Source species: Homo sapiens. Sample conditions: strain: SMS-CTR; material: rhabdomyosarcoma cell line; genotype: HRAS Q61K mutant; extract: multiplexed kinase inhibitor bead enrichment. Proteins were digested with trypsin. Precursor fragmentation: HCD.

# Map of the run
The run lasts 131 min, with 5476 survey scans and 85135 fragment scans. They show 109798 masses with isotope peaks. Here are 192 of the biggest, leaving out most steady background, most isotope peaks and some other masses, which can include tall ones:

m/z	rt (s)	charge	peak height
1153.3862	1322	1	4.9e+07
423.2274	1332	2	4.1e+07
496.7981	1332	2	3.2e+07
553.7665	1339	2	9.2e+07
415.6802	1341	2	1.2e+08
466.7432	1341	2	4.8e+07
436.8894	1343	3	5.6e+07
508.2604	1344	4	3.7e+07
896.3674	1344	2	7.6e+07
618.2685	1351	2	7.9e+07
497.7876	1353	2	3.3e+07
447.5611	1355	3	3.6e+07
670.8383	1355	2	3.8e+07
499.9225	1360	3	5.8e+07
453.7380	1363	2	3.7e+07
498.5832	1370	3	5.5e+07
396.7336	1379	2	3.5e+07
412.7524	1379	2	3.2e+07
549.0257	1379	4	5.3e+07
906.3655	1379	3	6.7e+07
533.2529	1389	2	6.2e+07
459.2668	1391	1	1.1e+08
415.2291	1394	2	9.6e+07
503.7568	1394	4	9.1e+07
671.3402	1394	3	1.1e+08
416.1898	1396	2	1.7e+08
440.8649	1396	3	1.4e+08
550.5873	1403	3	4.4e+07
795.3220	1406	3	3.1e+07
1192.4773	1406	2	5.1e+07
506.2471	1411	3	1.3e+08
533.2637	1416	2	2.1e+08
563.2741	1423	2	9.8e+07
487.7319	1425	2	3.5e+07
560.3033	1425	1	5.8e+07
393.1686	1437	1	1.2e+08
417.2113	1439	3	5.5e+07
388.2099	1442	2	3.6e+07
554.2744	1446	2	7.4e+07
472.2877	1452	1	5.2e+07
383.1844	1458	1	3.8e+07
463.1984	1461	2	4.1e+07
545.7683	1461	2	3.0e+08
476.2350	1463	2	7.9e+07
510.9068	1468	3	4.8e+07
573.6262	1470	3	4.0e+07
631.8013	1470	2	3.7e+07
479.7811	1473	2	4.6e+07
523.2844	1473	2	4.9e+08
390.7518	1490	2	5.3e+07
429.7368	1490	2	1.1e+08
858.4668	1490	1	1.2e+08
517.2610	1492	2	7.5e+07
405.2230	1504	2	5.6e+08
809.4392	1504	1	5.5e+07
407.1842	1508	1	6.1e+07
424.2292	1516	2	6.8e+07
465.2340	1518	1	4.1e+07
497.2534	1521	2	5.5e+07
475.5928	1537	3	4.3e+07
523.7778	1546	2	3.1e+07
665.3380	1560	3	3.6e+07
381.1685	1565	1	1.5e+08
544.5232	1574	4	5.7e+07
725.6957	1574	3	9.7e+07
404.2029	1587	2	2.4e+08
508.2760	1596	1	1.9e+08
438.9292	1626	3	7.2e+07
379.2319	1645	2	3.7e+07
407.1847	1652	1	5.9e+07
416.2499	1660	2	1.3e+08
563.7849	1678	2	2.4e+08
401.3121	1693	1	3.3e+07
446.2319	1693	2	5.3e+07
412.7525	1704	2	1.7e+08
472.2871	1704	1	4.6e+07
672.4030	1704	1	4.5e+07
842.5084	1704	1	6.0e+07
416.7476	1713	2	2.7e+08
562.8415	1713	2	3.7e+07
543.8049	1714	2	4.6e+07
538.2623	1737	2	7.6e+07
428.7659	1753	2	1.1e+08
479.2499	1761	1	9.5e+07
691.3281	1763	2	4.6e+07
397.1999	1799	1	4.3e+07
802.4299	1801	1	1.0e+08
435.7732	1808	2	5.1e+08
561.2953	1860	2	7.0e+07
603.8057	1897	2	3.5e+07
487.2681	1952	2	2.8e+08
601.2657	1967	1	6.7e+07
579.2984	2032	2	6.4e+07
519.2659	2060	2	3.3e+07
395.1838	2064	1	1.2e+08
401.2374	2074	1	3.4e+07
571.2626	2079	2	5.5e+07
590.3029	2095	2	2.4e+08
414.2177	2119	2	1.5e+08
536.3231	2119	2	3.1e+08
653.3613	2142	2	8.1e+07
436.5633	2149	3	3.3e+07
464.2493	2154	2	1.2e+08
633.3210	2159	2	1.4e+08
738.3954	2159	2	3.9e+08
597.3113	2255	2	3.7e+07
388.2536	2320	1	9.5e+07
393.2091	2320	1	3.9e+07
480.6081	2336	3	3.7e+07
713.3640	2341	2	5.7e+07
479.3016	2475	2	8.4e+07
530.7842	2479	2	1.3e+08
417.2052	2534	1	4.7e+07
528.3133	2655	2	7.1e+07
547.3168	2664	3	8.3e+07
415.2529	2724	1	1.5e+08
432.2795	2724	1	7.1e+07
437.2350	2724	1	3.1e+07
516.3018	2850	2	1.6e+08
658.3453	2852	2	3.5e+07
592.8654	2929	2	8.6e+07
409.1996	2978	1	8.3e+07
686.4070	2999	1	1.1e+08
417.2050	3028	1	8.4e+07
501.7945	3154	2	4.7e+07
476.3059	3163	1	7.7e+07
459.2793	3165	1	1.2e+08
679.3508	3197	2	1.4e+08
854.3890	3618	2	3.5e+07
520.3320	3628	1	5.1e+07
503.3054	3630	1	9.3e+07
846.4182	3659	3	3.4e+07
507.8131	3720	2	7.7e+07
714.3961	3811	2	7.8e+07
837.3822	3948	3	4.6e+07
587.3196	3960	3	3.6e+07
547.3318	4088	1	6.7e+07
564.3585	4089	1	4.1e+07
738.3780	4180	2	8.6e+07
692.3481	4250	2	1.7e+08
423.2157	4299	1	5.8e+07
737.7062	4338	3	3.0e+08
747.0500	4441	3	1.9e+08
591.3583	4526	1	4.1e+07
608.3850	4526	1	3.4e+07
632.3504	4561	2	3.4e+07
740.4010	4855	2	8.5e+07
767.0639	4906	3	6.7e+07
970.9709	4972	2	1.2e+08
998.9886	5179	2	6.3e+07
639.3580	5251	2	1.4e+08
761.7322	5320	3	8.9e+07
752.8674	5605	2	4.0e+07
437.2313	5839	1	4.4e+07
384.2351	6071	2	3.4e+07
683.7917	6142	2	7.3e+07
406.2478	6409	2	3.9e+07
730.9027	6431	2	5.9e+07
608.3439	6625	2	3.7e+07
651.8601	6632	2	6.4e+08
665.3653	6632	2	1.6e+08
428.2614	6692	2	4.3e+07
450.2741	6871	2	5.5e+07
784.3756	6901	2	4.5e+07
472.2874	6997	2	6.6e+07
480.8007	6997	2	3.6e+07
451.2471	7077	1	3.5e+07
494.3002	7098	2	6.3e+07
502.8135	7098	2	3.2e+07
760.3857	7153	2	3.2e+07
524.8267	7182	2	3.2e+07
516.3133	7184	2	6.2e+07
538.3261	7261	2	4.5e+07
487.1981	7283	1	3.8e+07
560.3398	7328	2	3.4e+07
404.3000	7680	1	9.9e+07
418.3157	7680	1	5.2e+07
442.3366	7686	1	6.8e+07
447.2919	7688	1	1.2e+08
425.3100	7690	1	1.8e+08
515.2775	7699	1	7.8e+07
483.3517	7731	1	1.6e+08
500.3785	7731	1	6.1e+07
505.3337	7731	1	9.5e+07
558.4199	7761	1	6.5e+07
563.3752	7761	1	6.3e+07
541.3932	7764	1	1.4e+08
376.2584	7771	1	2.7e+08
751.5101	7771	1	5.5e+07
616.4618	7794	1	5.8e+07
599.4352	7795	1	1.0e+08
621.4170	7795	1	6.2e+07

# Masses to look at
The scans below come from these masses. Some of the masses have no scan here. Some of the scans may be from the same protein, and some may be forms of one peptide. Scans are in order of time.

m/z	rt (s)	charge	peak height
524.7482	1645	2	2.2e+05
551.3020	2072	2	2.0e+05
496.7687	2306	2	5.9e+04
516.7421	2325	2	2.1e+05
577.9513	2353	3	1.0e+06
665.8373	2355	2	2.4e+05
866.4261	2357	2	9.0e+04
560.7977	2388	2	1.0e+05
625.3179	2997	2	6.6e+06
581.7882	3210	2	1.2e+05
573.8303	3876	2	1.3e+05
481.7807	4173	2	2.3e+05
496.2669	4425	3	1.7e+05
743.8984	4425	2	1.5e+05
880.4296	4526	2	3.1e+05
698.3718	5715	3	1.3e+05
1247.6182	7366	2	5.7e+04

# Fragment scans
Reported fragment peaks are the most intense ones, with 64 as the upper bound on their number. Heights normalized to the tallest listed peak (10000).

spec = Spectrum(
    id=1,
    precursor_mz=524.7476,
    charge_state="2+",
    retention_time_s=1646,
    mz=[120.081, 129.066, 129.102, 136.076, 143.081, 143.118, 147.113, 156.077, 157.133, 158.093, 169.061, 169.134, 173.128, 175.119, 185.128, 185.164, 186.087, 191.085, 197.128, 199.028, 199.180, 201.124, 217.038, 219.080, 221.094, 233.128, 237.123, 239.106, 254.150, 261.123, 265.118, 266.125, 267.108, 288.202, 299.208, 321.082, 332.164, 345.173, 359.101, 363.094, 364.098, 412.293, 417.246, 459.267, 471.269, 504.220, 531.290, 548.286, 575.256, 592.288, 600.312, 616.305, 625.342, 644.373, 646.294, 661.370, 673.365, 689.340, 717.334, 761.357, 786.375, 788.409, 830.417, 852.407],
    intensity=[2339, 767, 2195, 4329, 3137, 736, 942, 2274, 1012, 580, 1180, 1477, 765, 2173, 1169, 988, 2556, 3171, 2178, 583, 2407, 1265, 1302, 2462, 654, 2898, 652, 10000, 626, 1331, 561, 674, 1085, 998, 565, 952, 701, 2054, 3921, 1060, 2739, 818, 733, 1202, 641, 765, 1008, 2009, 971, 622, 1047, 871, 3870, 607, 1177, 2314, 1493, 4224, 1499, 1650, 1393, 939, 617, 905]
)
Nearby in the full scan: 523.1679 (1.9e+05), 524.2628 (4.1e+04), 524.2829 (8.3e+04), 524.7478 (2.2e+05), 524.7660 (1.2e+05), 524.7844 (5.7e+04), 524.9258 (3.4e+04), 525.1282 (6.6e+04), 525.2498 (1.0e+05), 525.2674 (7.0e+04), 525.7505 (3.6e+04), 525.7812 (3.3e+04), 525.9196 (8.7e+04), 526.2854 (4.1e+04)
Rank 1: SMIAAAGYQH
ID confidence: 0.95
Fragment assignments: Imm-Y 136.076, y(1) 156.077, a(2) 191.085, b(2) 219.080, y(2)-H2O 266.125, y(2)-NH3 267.108, b(3) 332.164, y(4) 504.220, y(5) 575.256, y(6) 646.294, y(7) 717.334, y(8) 830.417

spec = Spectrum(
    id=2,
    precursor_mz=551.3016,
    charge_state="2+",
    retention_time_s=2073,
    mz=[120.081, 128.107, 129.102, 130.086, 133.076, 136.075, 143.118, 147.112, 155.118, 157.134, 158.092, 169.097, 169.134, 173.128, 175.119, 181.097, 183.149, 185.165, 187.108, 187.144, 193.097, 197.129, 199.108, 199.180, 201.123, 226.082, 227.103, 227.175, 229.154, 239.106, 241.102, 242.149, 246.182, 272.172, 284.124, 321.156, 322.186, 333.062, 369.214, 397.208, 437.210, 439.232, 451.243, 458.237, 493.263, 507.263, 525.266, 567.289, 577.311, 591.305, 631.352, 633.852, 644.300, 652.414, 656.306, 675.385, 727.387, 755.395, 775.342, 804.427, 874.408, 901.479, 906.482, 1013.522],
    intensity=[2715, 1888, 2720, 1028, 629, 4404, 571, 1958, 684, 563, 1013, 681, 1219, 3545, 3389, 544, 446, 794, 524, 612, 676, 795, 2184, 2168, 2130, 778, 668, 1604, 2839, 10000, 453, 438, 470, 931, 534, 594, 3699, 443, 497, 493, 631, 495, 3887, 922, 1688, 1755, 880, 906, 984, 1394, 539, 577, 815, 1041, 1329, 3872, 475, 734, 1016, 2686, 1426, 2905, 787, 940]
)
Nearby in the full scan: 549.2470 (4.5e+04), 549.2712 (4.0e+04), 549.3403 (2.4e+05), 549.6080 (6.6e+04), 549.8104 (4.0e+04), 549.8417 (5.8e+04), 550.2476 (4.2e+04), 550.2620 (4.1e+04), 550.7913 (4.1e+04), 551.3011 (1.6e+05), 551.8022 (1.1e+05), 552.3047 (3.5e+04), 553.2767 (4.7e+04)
Rank 1: VTPEGLQMVK
ID confidence: 0.99
Fragment assignments: y(1)-H2O 129.102, y(1)-NH3 130.086, y(1) 147.112, a(2) 173.128, b(2) 201.123, y(2)-NH3 229.154, y(2) 246.182, internal PEG 284.124, internal PEGL 397.208, y(8)^2 451.243, internal PEGLQ 525.266, internal PEGLQM 656.306, y(6) 675.385, y(7) 804.427, y(8) 901.479

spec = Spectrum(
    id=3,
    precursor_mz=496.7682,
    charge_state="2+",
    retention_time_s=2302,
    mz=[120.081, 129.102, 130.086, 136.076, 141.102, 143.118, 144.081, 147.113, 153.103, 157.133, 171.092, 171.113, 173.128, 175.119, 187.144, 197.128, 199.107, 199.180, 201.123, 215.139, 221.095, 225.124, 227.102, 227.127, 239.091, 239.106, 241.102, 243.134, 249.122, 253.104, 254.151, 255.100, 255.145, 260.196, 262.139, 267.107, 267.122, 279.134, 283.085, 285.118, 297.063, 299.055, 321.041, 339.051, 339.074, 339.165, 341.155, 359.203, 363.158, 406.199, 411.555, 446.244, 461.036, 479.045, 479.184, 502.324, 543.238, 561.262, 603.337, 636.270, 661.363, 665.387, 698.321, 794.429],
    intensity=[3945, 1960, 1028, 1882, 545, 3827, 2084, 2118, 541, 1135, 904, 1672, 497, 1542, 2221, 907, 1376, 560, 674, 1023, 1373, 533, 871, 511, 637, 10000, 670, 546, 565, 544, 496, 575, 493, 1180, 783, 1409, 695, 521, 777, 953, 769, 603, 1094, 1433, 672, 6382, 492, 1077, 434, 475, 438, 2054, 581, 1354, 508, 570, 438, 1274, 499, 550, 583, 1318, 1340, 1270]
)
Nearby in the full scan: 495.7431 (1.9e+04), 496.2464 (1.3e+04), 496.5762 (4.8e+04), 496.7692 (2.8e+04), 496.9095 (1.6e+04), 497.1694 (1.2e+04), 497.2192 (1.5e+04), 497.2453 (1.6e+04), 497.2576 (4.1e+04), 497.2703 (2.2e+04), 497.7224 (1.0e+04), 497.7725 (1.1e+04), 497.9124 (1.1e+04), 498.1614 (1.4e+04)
Rank 1: TPEYLELK
ID confidence: 0.99
Fragment assignments: y(1)-H2O 129.102, y(1)-NH3 130.086, Imm-Y 136.076, y(1) 147.113, a(2) 171.113, b(2) 199.107, y(2) 260.196, y(7)^2 446.244, y(4) 502.324, y(5) 665.387, y(6) 794.429

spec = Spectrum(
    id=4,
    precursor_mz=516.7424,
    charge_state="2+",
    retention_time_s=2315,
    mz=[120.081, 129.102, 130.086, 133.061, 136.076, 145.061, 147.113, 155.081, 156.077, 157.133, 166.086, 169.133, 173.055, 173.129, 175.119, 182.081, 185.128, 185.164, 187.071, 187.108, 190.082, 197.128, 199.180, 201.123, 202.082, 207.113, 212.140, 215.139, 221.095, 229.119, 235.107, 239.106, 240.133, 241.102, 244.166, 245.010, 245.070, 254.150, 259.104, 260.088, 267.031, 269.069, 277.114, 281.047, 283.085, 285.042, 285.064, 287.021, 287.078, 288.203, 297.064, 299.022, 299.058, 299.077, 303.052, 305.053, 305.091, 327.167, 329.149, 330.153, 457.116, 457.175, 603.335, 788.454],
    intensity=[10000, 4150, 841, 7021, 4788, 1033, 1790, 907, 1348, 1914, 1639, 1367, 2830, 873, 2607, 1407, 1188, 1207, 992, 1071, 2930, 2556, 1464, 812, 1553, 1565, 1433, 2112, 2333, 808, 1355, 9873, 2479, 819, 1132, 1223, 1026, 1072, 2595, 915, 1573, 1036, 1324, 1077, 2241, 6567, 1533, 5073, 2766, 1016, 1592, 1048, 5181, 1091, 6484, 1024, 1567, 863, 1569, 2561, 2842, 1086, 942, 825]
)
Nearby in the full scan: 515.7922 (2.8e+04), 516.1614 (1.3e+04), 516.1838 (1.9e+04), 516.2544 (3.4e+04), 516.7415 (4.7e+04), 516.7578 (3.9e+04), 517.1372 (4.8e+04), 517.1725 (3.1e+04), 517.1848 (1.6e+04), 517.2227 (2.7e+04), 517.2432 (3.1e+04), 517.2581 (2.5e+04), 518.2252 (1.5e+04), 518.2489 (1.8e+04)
Rank 1: SNGLGPVMSGN
ID confidence: 0.65
Fragment assignments: y(1) 133.061, y(2)-NH3 173.055, y(2) 190.082, b(2) 202.082, b(3) 259.104, y(3)-NH3 260.088, y(3) 277.114

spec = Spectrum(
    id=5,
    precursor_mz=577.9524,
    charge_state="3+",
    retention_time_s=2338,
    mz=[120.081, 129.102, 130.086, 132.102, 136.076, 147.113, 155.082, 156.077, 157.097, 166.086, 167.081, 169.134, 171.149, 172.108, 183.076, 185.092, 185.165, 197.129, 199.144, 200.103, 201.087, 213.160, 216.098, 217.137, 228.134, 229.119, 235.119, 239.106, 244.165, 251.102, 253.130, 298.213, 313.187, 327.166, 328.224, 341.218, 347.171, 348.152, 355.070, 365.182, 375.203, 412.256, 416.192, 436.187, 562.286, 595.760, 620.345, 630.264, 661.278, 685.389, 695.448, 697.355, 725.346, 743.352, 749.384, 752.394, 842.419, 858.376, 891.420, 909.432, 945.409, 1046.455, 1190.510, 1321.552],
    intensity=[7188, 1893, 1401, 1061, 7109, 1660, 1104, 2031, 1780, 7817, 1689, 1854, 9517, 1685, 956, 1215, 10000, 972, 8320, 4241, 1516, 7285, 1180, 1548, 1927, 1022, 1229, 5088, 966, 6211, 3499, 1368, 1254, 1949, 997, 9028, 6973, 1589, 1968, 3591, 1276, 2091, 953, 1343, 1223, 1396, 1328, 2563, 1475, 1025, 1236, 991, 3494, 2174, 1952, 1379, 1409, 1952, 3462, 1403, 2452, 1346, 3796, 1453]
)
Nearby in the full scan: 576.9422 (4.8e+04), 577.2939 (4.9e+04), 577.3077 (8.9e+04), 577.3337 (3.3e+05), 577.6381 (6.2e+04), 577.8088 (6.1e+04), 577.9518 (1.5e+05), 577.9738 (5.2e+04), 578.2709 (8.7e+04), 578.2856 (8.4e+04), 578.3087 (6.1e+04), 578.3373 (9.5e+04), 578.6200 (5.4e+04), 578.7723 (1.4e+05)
Rank 1: VVVLMGSTSDLGHC[+57.0215]EK
ID confidence: 0.99
Fragment assignments: y(1)-H2O 129.102, y(1)-NH3 130.086, y(1) 147.113, a(2) 171.149, b(2) 199.144, b(3) 298.213, y(3) 436.187, y(11)^2 595.760, y(5) 630.264, y(12)^2 661.278, y(6)-H2O 725.346, y(6) 743.352, y(7) 858.376, y(8) 945.409, y(9) 1046.455, y(11) 1190.510, y(12) 1321.552

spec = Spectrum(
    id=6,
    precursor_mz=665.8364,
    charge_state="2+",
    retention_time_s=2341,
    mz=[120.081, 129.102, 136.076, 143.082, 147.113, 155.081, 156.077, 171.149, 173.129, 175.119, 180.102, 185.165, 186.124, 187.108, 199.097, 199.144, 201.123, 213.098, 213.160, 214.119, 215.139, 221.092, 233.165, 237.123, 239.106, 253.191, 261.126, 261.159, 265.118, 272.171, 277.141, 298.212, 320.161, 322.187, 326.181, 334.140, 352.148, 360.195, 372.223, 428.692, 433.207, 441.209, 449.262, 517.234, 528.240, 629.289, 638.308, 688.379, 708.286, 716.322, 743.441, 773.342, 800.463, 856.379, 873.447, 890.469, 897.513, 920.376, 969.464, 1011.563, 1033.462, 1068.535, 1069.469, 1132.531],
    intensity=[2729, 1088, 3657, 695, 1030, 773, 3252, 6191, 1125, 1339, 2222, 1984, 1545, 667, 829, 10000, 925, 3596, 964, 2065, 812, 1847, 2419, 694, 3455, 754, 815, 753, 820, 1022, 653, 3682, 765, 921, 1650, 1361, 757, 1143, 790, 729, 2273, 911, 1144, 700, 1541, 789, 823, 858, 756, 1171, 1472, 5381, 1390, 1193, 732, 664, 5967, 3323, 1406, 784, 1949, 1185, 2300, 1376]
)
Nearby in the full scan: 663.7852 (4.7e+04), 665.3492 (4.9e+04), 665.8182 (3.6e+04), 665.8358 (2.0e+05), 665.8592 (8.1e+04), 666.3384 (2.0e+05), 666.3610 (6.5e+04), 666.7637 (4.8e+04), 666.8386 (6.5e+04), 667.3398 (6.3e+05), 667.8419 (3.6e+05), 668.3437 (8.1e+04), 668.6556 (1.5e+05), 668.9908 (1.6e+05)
Against scan 5, this peptide measures about 401.18 Da lighter. The two peak together, so the shorter may have broken off the longer in the ion source. Shared peaks include scan 5's b(2) and b(3). Moved by the same mass: scan 5's y(12) to 920.376 (y(9) here).
Rank 1: VVVLM[+15.9949]GSTSDLGH
ID confidence: 0.99
Fragment assignments: y(1) 156.077, a(2) 171.149, internal VL-CO 185.165, b(2) 199.144, y(2) 213.098, internal VL 213.160, internal LM[+15.9949] 261.126, b(3) 298.212, y(3) 326.181, internal VLM[+15.9949] 360.195, y(4) 441.209, y(10)^2 517.234, y(5) 528.240, y(6) 629.289, y(7) 716.322, y(8) 773.342, y(9)-CH4SO 856.379, b(9) 890.469, y(9) 920.376, y(10)-CH4SO 969.464, y(10) 1033.462, y(11)-CH4SO 1068.535, y(11) 1132.531

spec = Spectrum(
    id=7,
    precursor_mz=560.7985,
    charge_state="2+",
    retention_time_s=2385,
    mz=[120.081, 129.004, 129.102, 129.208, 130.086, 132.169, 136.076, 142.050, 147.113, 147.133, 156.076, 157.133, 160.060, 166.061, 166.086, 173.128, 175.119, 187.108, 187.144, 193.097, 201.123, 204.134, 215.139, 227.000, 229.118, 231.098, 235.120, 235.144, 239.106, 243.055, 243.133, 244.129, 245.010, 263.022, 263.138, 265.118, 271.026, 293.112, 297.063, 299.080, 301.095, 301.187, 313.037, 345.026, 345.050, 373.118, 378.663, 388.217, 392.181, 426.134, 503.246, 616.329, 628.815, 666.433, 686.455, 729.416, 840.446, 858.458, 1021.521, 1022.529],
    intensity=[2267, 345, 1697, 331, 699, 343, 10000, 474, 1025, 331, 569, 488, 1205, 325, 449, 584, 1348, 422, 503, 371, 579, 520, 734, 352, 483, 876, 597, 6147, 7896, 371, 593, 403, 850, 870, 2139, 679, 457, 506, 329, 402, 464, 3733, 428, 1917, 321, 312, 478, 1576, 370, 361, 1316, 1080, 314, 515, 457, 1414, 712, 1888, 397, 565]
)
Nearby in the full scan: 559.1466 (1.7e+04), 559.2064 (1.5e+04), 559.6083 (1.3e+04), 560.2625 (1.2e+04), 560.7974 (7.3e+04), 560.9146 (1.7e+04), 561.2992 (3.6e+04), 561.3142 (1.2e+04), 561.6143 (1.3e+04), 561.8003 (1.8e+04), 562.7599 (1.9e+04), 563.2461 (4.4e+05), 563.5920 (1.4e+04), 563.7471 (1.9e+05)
Rank 1: VYELLDSPGK
ID confidence: 0.99
Fragment assignments: y(1)-H2O 129.102, y(1)-NH3 130.086, Imm-Y 136.076, y(1) 147.113, y(2)-NH3 187.108, internal LD-CO 201.123, y(2) 204.134, internal EL-CO 215.139, internal LD 229.118, a(2) 235.144, internal EL 243.133, b(2) 263.138, internal YE-CO 265.118, internal YE 293.112, y(3) 301.187, y(4) 388.217, b(3) 392.181, y(5) 503.246, y(6) 616.329, y(7) 729.416, y(8)-H2O 840.446, y(8) 858.458, y(9) 1021.521

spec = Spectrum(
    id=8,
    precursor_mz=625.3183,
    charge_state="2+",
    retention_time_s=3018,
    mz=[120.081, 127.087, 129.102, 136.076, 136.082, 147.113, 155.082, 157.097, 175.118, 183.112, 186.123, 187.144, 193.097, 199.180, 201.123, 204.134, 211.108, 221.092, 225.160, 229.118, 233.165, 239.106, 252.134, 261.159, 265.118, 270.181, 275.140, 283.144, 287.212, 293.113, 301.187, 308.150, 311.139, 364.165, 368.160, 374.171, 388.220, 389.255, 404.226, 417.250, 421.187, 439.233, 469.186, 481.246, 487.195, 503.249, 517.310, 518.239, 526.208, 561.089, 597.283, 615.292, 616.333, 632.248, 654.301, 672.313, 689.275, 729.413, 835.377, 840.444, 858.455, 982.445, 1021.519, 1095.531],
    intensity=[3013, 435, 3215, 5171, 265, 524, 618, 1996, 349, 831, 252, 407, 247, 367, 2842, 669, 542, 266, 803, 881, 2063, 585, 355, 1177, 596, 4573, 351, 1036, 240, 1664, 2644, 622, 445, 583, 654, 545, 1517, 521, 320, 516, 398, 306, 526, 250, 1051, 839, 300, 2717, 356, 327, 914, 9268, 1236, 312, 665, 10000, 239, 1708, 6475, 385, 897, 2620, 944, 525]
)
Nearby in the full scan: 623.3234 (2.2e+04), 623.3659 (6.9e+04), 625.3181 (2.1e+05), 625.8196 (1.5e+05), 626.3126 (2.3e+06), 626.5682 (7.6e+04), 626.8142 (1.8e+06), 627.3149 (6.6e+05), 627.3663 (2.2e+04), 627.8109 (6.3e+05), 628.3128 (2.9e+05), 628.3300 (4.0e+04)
Compared with scan 7, the neutral mass is about 129.04 Da heavier. The peaks in common include that scan's y(2), y(3), y(4), y(5), y(6), y(7), y(8) and y(9).
Rank 1: EVYELLDSPGK
ID confidence: 0.99
Fragment assignments: y(1)-H2O 129.102, Imm-Y 136.076, y(1) 147.113, y(2)-H2O 186.123, a(2) 201.123, y(2) 204.134, b(2)-H2O 211.108, b(2) 229.118, y(3) 301.187, b(3)-H2O 374.171, y(4) 388.220, y(5) 503.249, y(6) 616.333, y(7) 729.413, y(8)-H2O 840.444, y(8) 858.455, y(9) 1021.519
Likely also present: GVLFYGPPGC[+57.0215]GK/2 at m/z 626.31, with b(2) 157.097, b(3) 270.181, y(3) 364.165, b(4) 417.250, y(4) 421.187, y(5) 518.239, y(6) 615.292, y(7) 672.313, y(8) 835.377, y(9) 982.445, y(10) 1095.531

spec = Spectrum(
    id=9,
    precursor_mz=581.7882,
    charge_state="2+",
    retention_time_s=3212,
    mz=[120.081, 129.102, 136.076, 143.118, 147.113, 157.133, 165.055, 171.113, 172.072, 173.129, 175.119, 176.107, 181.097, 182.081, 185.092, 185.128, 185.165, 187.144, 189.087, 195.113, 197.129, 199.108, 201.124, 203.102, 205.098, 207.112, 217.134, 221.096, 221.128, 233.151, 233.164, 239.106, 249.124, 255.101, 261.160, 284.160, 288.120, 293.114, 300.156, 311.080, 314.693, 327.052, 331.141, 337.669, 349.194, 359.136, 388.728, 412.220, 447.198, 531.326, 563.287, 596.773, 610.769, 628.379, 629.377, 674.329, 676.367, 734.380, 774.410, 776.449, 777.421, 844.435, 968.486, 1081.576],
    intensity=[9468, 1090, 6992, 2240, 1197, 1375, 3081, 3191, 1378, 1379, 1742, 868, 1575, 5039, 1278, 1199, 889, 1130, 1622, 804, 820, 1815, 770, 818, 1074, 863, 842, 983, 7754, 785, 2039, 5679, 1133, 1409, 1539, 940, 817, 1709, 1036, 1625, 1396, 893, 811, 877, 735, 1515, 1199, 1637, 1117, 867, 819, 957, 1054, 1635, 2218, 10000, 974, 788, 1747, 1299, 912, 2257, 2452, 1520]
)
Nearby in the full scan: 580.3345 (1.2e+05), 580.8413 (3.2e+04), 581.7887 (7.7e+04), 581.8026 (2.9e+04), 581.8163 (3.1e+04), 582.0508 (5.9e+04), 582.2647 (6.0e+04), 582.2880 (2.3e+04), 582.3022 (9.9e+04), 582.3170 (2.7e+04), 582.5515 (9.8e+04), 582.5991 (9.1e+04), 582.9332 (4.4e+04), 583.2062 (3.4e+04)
Rank 1: GNFGIPC[+57.0215]ELR
ID confidence: 0.55
Fragment assignments: Imm-F 120.081, b(2) 172.072, y(1) 175.119, y(5)^2 337.669, b(4)-NH3 359.136, y(5) 674.329, y(7) 844.435

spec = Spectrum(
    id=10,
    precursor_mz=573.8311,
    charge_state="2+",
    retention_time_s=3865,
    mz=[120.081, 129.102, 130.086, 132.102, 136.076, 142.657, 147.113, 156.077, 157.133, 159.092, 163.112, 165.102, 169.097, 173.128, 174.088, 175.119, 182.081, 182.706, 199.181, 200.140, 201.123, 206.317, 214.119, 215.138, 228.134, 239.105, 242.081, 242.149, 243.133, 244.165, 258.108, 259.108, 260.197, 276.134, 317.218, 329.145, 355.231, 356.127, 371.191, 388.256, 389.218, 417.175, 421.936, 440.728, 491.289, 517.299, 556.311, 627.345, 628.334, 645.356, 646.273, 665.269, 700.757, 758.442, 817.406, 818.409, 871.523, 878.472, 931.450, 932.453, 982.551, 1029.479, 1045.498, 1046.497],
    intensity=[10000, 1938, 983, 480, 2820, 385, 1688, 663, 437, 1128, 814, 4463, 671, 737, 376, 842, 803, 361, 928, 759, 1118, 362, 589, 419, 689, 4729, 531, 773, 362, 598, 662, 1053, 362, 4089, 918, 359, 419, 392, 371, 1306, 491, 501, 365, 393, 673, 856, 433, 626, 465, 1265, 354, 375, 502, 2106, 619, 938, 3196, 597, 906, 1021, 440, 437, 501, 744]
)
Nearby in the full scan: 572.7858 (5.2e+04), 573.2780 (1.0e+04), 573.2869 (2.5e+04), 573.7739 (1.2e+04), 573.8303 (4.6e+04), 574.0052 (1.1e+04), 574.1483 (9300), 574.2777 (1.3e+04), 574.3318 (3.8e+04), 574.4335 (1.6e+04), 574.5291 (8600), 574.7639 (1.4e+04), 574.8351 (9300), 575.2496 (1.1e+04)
Rank 1: FQLLQEAGIK
ID confidence: 0.99
Fragment assignments: Imm-F 120.081, y(1)-H2O 129.102, y(1)-NH3 130.086, y(1) 147.113, internal QL 242.149, internal QE 258.108, b(2)-NH3 259.108, y(2) 260.197, b(2) 276.134, y(3) 317.218, internal QEA 329.145, internal QLL 355.231, internal LQE 371.191, y(4) 388.256, b(3) 389.218, y(9)-H2O^2 491.289, y(5) 517.299, y(6)-H2O 627.345, y(6)-NH3 628.334, y(6) 645.356, y(7) 758.442, y(8) 871.523

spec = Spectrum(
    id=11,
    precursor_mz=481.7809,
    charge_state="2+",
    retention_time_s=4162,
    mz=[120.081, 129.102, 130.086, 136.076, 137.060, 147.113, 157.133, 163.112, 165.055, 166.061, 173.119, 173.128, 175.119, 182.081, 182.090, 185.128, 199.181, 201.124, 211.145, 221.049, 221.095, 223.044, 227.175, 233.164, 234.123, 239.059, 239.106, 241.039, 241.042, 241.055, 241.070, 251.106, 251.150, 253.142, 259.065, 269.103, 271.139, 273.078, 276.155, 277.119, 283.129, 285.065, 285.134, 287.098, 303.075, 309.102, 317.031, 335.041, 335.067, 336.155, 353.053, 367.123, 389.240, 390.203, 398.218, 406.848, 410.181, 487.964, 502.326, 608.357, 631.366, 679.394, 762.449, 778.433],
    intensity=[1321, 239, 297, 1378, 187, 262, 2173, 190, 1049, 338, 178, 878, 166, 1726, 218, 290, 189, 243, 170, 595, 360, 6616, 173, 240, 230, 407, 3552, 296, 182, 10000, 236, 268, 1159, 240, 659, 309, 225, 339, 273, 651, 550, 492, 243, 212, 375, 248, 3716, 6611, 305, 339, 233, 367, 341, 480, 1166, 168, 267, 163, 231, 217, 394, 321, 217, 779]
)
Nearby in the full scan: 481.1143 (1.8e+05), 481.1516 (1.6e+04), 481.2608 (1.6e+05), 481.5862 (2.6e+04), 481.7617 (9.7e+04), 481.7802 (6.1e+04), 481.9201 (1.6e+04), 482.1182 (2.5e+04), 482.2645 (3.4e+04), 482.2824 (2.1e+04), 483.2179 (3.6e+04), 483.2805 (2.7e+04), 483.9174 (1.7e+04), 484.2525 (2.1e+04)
Rank 1: AIFEILEK
ID confidence: 0.85
Fragment assignments: Imm-F 120.081, y(1)-H2O 129.102, y(1)-NH3 130.086, y(1) 147.113, a(2) 157.133, b(2) 185.128, y(2) 276.155, y(3) 389.240, y(4) 502.326, y(5) 631.366, y(6) 778.433

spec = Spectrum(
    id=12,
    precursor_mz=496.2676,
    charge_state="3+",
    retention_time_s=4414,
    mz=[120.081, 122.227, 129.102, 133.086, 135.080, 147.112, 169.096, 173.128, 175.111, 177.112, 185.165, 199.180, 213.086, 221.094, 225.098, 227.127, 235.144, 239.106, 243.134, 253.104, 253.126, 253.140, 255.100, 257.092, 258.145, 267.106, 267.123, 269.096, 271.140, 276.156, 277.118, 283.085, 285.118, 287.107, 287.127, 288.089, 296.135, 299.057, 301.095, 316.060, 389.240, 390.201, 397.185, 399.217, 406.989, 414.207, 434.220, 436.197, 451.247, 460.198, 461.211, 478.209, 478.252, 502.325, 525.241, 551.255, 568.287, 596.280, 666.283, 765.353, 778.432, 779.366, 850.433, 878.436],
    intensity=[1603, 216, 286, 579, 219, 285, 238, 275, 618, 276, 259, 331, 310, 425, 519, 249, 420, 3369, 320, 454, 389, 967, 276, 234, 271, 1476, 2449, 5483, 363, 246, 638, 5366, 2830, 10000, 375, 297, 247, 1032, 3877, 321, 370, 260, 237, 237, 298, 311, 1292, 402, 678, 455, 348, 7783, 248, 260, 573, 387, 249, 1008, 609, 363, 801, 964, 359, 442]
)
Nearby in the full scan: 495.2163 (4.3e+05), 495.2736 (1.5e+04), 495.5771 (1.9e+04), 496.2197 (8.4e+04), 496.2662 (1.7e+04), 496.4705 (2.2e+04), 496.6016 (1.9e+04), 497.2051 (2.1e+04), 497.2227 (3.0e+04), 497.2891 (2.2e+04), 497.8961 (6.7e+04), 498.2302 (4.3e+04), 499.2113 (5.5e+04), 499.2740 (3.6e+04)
Compared with scan 11, this peptide measures about 524.23 Da heavier. Recurring here: that scan's y(1), y(2), y(3), y(4) and y(6).
Rank 1: SHATQAIFEILEK
ID confidence: 0.90
Fragment assignments: Imm-F 120.081, y(1)-H2O 129.102, y(1) 147.112, b(2) 225.098, y(2)-H2O 258.145, y(2) 276.156, b(3) 296.135, y(3) 389.240, b(4) 397.185, y(4) 502.325, b(5) 525.241, a(6) 568.287, b(6) 596.280, y(6) 778.432

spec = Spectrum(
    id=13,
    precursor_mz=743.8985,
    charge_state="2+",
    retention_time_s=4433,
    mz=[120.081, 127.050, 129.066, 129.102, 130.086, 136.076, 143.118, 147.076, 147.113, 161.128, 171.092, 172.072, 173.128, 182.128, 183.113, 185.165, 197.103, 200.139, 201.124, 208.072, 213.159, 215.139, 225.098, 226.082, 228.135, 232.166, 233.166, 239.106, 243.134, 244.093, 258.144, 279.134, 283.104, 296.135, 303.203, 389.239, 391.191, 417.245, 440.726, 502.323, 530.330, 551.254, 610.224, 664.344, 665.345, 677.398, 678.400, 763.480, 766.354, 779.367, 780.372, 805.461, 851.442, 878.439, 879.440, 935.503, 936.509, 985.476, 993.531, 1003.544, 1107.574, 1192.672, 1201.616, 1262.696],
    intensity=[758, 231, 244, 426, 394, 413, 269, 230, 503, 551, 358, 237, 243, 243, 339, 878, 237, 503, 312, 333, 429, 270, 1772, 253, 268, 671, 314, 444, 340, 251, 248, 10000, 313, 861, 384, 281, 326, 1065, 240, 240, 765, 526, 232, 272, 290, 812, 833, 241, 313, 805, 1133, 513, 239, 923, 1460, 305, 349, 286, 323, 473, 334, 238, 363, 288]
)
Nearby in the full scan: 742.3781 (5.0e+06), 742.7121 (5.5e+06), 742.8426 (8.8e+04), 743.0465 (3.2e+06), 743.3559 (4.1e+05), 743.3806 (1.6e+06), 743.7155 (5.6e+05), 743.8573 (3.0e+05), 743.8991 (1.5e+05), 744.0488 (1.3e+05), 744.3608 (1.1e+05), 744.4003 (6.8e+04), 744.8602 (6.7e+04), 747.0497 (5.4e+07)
The same neutral mass as scan 12, in a different charge state and at about the same time. The peaks in common include that scan's b(2), b(3), y(1), y(3) and y(4).
Rank 1: SHATQAIFEILEK
ID confidence: 0.75
Fragment assignments: Imm-F 120.081, y(1)-H2O 129.102, y(1)-NH3 130.086, y(1) 147.113, a(2) 197.103, b(2) 225.098, y(2)-H2O 258.144, b(3) 296.135, y(3) 389.239, y(4) 502.323, b(9) 985.476, y(11) 1262.696

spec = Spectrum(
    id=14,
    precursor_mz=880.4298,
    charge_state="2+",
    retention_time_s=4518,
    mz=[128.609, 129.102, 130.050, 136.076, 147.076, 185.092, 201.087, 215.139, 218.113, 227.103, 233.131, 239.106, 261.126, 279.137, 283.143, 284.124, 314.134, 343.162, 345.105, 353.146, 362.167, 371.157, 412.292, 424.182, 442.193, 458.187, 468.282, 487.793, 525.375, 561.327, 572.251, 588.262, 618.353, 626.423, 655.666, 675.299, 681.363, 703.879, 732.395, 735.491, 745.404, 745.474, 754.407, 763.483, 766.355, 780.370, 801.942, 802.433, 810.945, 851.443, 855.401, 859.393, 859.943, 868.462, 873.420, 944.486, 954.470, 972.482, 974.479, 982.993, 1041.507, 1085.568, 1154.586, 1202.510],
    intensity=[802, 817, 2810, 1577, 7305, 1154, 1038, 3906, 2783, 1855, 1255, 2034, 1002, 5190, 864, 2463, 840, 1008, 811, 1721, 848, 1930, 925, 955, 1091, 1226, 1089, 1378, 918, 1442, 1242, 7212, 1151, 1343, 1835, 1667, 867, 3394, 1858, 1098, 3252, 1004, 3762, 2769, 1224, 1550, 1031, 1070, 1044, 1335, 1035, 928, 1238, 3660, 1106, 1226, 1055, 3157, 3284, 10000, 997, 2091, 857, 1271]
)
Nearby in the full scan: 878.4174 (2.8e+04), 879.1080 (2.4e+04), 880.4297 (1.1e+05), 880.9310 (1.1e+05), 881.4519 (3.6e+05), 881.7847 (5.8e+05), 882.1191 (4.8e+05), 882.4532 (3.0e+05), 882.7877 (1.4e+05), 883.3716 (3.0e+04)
Rank 1: LPSGLGC[+57.0215]STVLSPEGSAQ
ID confidence: 0.90
Fragment assignments: y(1)-NH3 130.050, y(1) 147.076, y(2)-NH3 201.087, y(2) 218.113, internal PEG 284.124, internal SPE 314.134, y(4) 362.167, internal SPEG 371.157, internal PEGSA 442.193, b(5) 468.282, internal PSGLGC[+57.0215] 572.251, y(6) 588.262, y(7) 675.299, b(9)-H2O 855.401, b(9) 873.420, a(10) 944.486, b(10)-H2O 954.470, b(10) 972.482, b(11) 1085.568, b(12)-H2O 1154.586

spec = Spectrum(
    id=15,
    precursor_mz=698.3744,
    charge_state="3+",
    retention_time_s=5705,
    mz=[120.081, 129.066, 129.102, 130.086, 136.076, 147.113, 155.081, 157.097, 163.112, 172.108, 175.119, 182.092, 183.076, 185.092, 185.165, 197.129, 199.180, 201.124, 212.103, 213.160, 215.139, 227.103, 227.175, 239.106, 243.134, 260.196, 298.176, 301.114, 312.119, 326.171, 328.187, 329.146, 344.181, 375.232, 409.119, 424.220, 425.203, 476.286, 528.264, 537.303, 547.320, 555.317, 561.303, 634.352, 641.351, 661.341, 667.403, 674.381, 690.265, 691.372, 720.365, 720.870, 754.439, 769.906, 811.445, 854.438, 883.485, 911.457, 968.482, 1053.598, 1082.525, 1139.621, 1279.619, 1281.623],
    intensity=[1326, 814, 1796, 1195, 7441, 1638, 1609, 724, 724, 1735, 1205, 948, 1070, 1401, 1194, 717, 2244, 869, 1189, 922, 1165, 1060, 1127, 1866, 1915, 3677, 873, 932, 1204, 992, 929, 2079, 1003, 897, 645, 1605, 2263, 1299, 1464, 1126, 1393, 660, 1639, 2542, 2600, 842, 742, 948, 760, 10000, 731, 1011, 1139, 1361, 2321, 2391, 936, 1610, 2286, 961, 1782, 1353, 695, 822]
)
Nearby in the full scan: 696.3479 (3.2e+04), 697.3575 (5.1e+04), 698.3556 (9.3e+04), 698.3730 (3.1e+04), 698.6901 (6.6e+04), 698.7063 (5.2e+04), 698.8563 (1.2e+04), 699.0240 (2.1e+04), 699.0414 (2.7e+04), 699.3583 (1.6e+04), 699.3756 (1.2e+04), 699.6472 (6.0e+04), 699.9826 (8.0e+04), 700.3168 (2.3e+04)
Rank 1: QAELIVGDQSGAIHIWDLK
ID confidence: 0.99
Fragment assignments: y(1)-H2O 129.102, y(1)-NH3 130.086, y(1) 147.113, a(2) 172.108, b(2)-H2O 182.092, b(2)-NH3 183.076, y(2) 260.196, internal GDQ 301.114, b(3)-NH3 312.119, b(3) 329.146, b(4)-H2O 424.220, b(4)-NH3 425.203, b(5)-H2O 537.303, b(5) 555.317, y(4) 561.303, y(11)^2 634.352, y(5) 674.381, y(13)^2 720.365, y(13)^2 M+1 720.870, y(14)^2 769.906, y(6) 811.445, y(10) 1139.621

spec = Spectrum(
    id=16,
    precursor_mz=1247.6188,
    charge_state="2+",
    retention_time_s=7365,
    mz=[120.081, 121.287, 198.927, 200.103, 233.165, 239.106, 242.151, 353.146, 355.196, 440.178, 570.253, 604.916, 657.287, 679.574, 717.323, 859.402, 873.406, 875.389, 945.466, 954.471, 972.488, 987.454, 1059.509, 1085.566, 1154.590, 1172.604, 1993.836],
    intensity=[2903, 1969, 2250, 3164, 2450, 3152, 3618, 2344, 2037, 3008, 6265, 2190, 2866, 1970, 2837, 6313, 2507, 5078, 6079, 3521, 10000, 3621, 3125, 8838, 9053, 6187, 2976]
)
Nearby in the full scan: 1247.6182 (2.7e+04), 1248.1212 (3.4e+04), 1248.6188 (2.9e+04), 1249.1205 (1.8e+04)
Compared with scan 14, the neutral mass is about 734.38 Da heavier. The peaks in common include scan 14's b(9), b(10) and b(11).
Rank 1: LPSGLGC[+57.0215]STVLSPEGSAQFAAQIFG
ID confidence: 0.60
Fragment assignments: Imm-F 120.081, internal AQ 200.103, internal QI 242.151, b(4) 355.196, internal PEGSAQ 570.253, b(9) 873.406, b(10)-H2O 954.471, b(10) 972.488, b(11) 1085.566, b(12)-H2O 1154.590, b(12) 1172.604

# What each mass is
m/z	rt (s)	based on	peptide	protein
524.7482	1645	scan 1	SMIAAAGYQH	MLST8
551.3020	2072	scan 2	VTPEGLQMVK	PAICS
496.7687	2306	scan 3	TPEYLELK	ERLIN1
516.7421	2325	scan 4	SNGLGPVMSGN (uncertain)	PAICS, if the peptide is right
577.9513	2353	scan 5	VVVLMGSTSDLGHC[+57.0215]EK	PAICS
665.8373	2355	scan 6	VVVLM[+15.9949]GSTSDLGH	PAICS
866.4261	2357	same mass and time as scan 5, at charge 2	VVVLMGSTSDLGHC[+57.0215]EK	PAICS
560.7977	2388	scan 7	VYELLDSPGK	PAICS
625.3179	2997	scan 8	EVYELLDSPGK	PAICS
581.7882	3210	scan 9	GNFGIPC[+57.0215]ELR (uncertain)	PAICS, if the peptide is right
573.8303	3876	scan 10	FQLLQEAGIK	PAICS
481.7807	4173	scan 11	AIFEILEK	PAICS
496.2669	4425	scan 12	SHATQAIFEILEK	PAICS
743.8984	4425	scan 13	SHATQAIFEILEK (uncertain)	PAICS, if the peptide is right
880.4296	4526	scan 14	LPSGLGC[+57.0215]STVLSPEGSAQ	PAICS
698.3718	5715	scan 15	QAELIVGDQSGAIHIWDLK	MLST8
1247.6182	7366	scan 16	LPSGLGC[+57.0215]STVLSPEGSAQFAAQIFG (uncertain)	PAICS, if the peptide is right

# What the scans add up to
- Scans 1 and 15: 2 peptides of Target of rapamycin complex subunit LST8 (MLST8, Q9BVC4). These scans cover residues 55-64 and 140-158 of its 326 residues.
- Scans 2, 5, 6, 7, 8, 10, 11, 12 and 14: 9 peptides of Bifunctional phosphoribosylaminoimidazole carboxylase/phosphoribosylaminoimidazole succinocarboxamide synthetase (PAICS, P22234). These scans cover residues 20-30, 65-74, 166-178, 237-246, 268-283 and 368-385 of its 425 residues. Scans 4, 9, 13 and 16 may belong here too.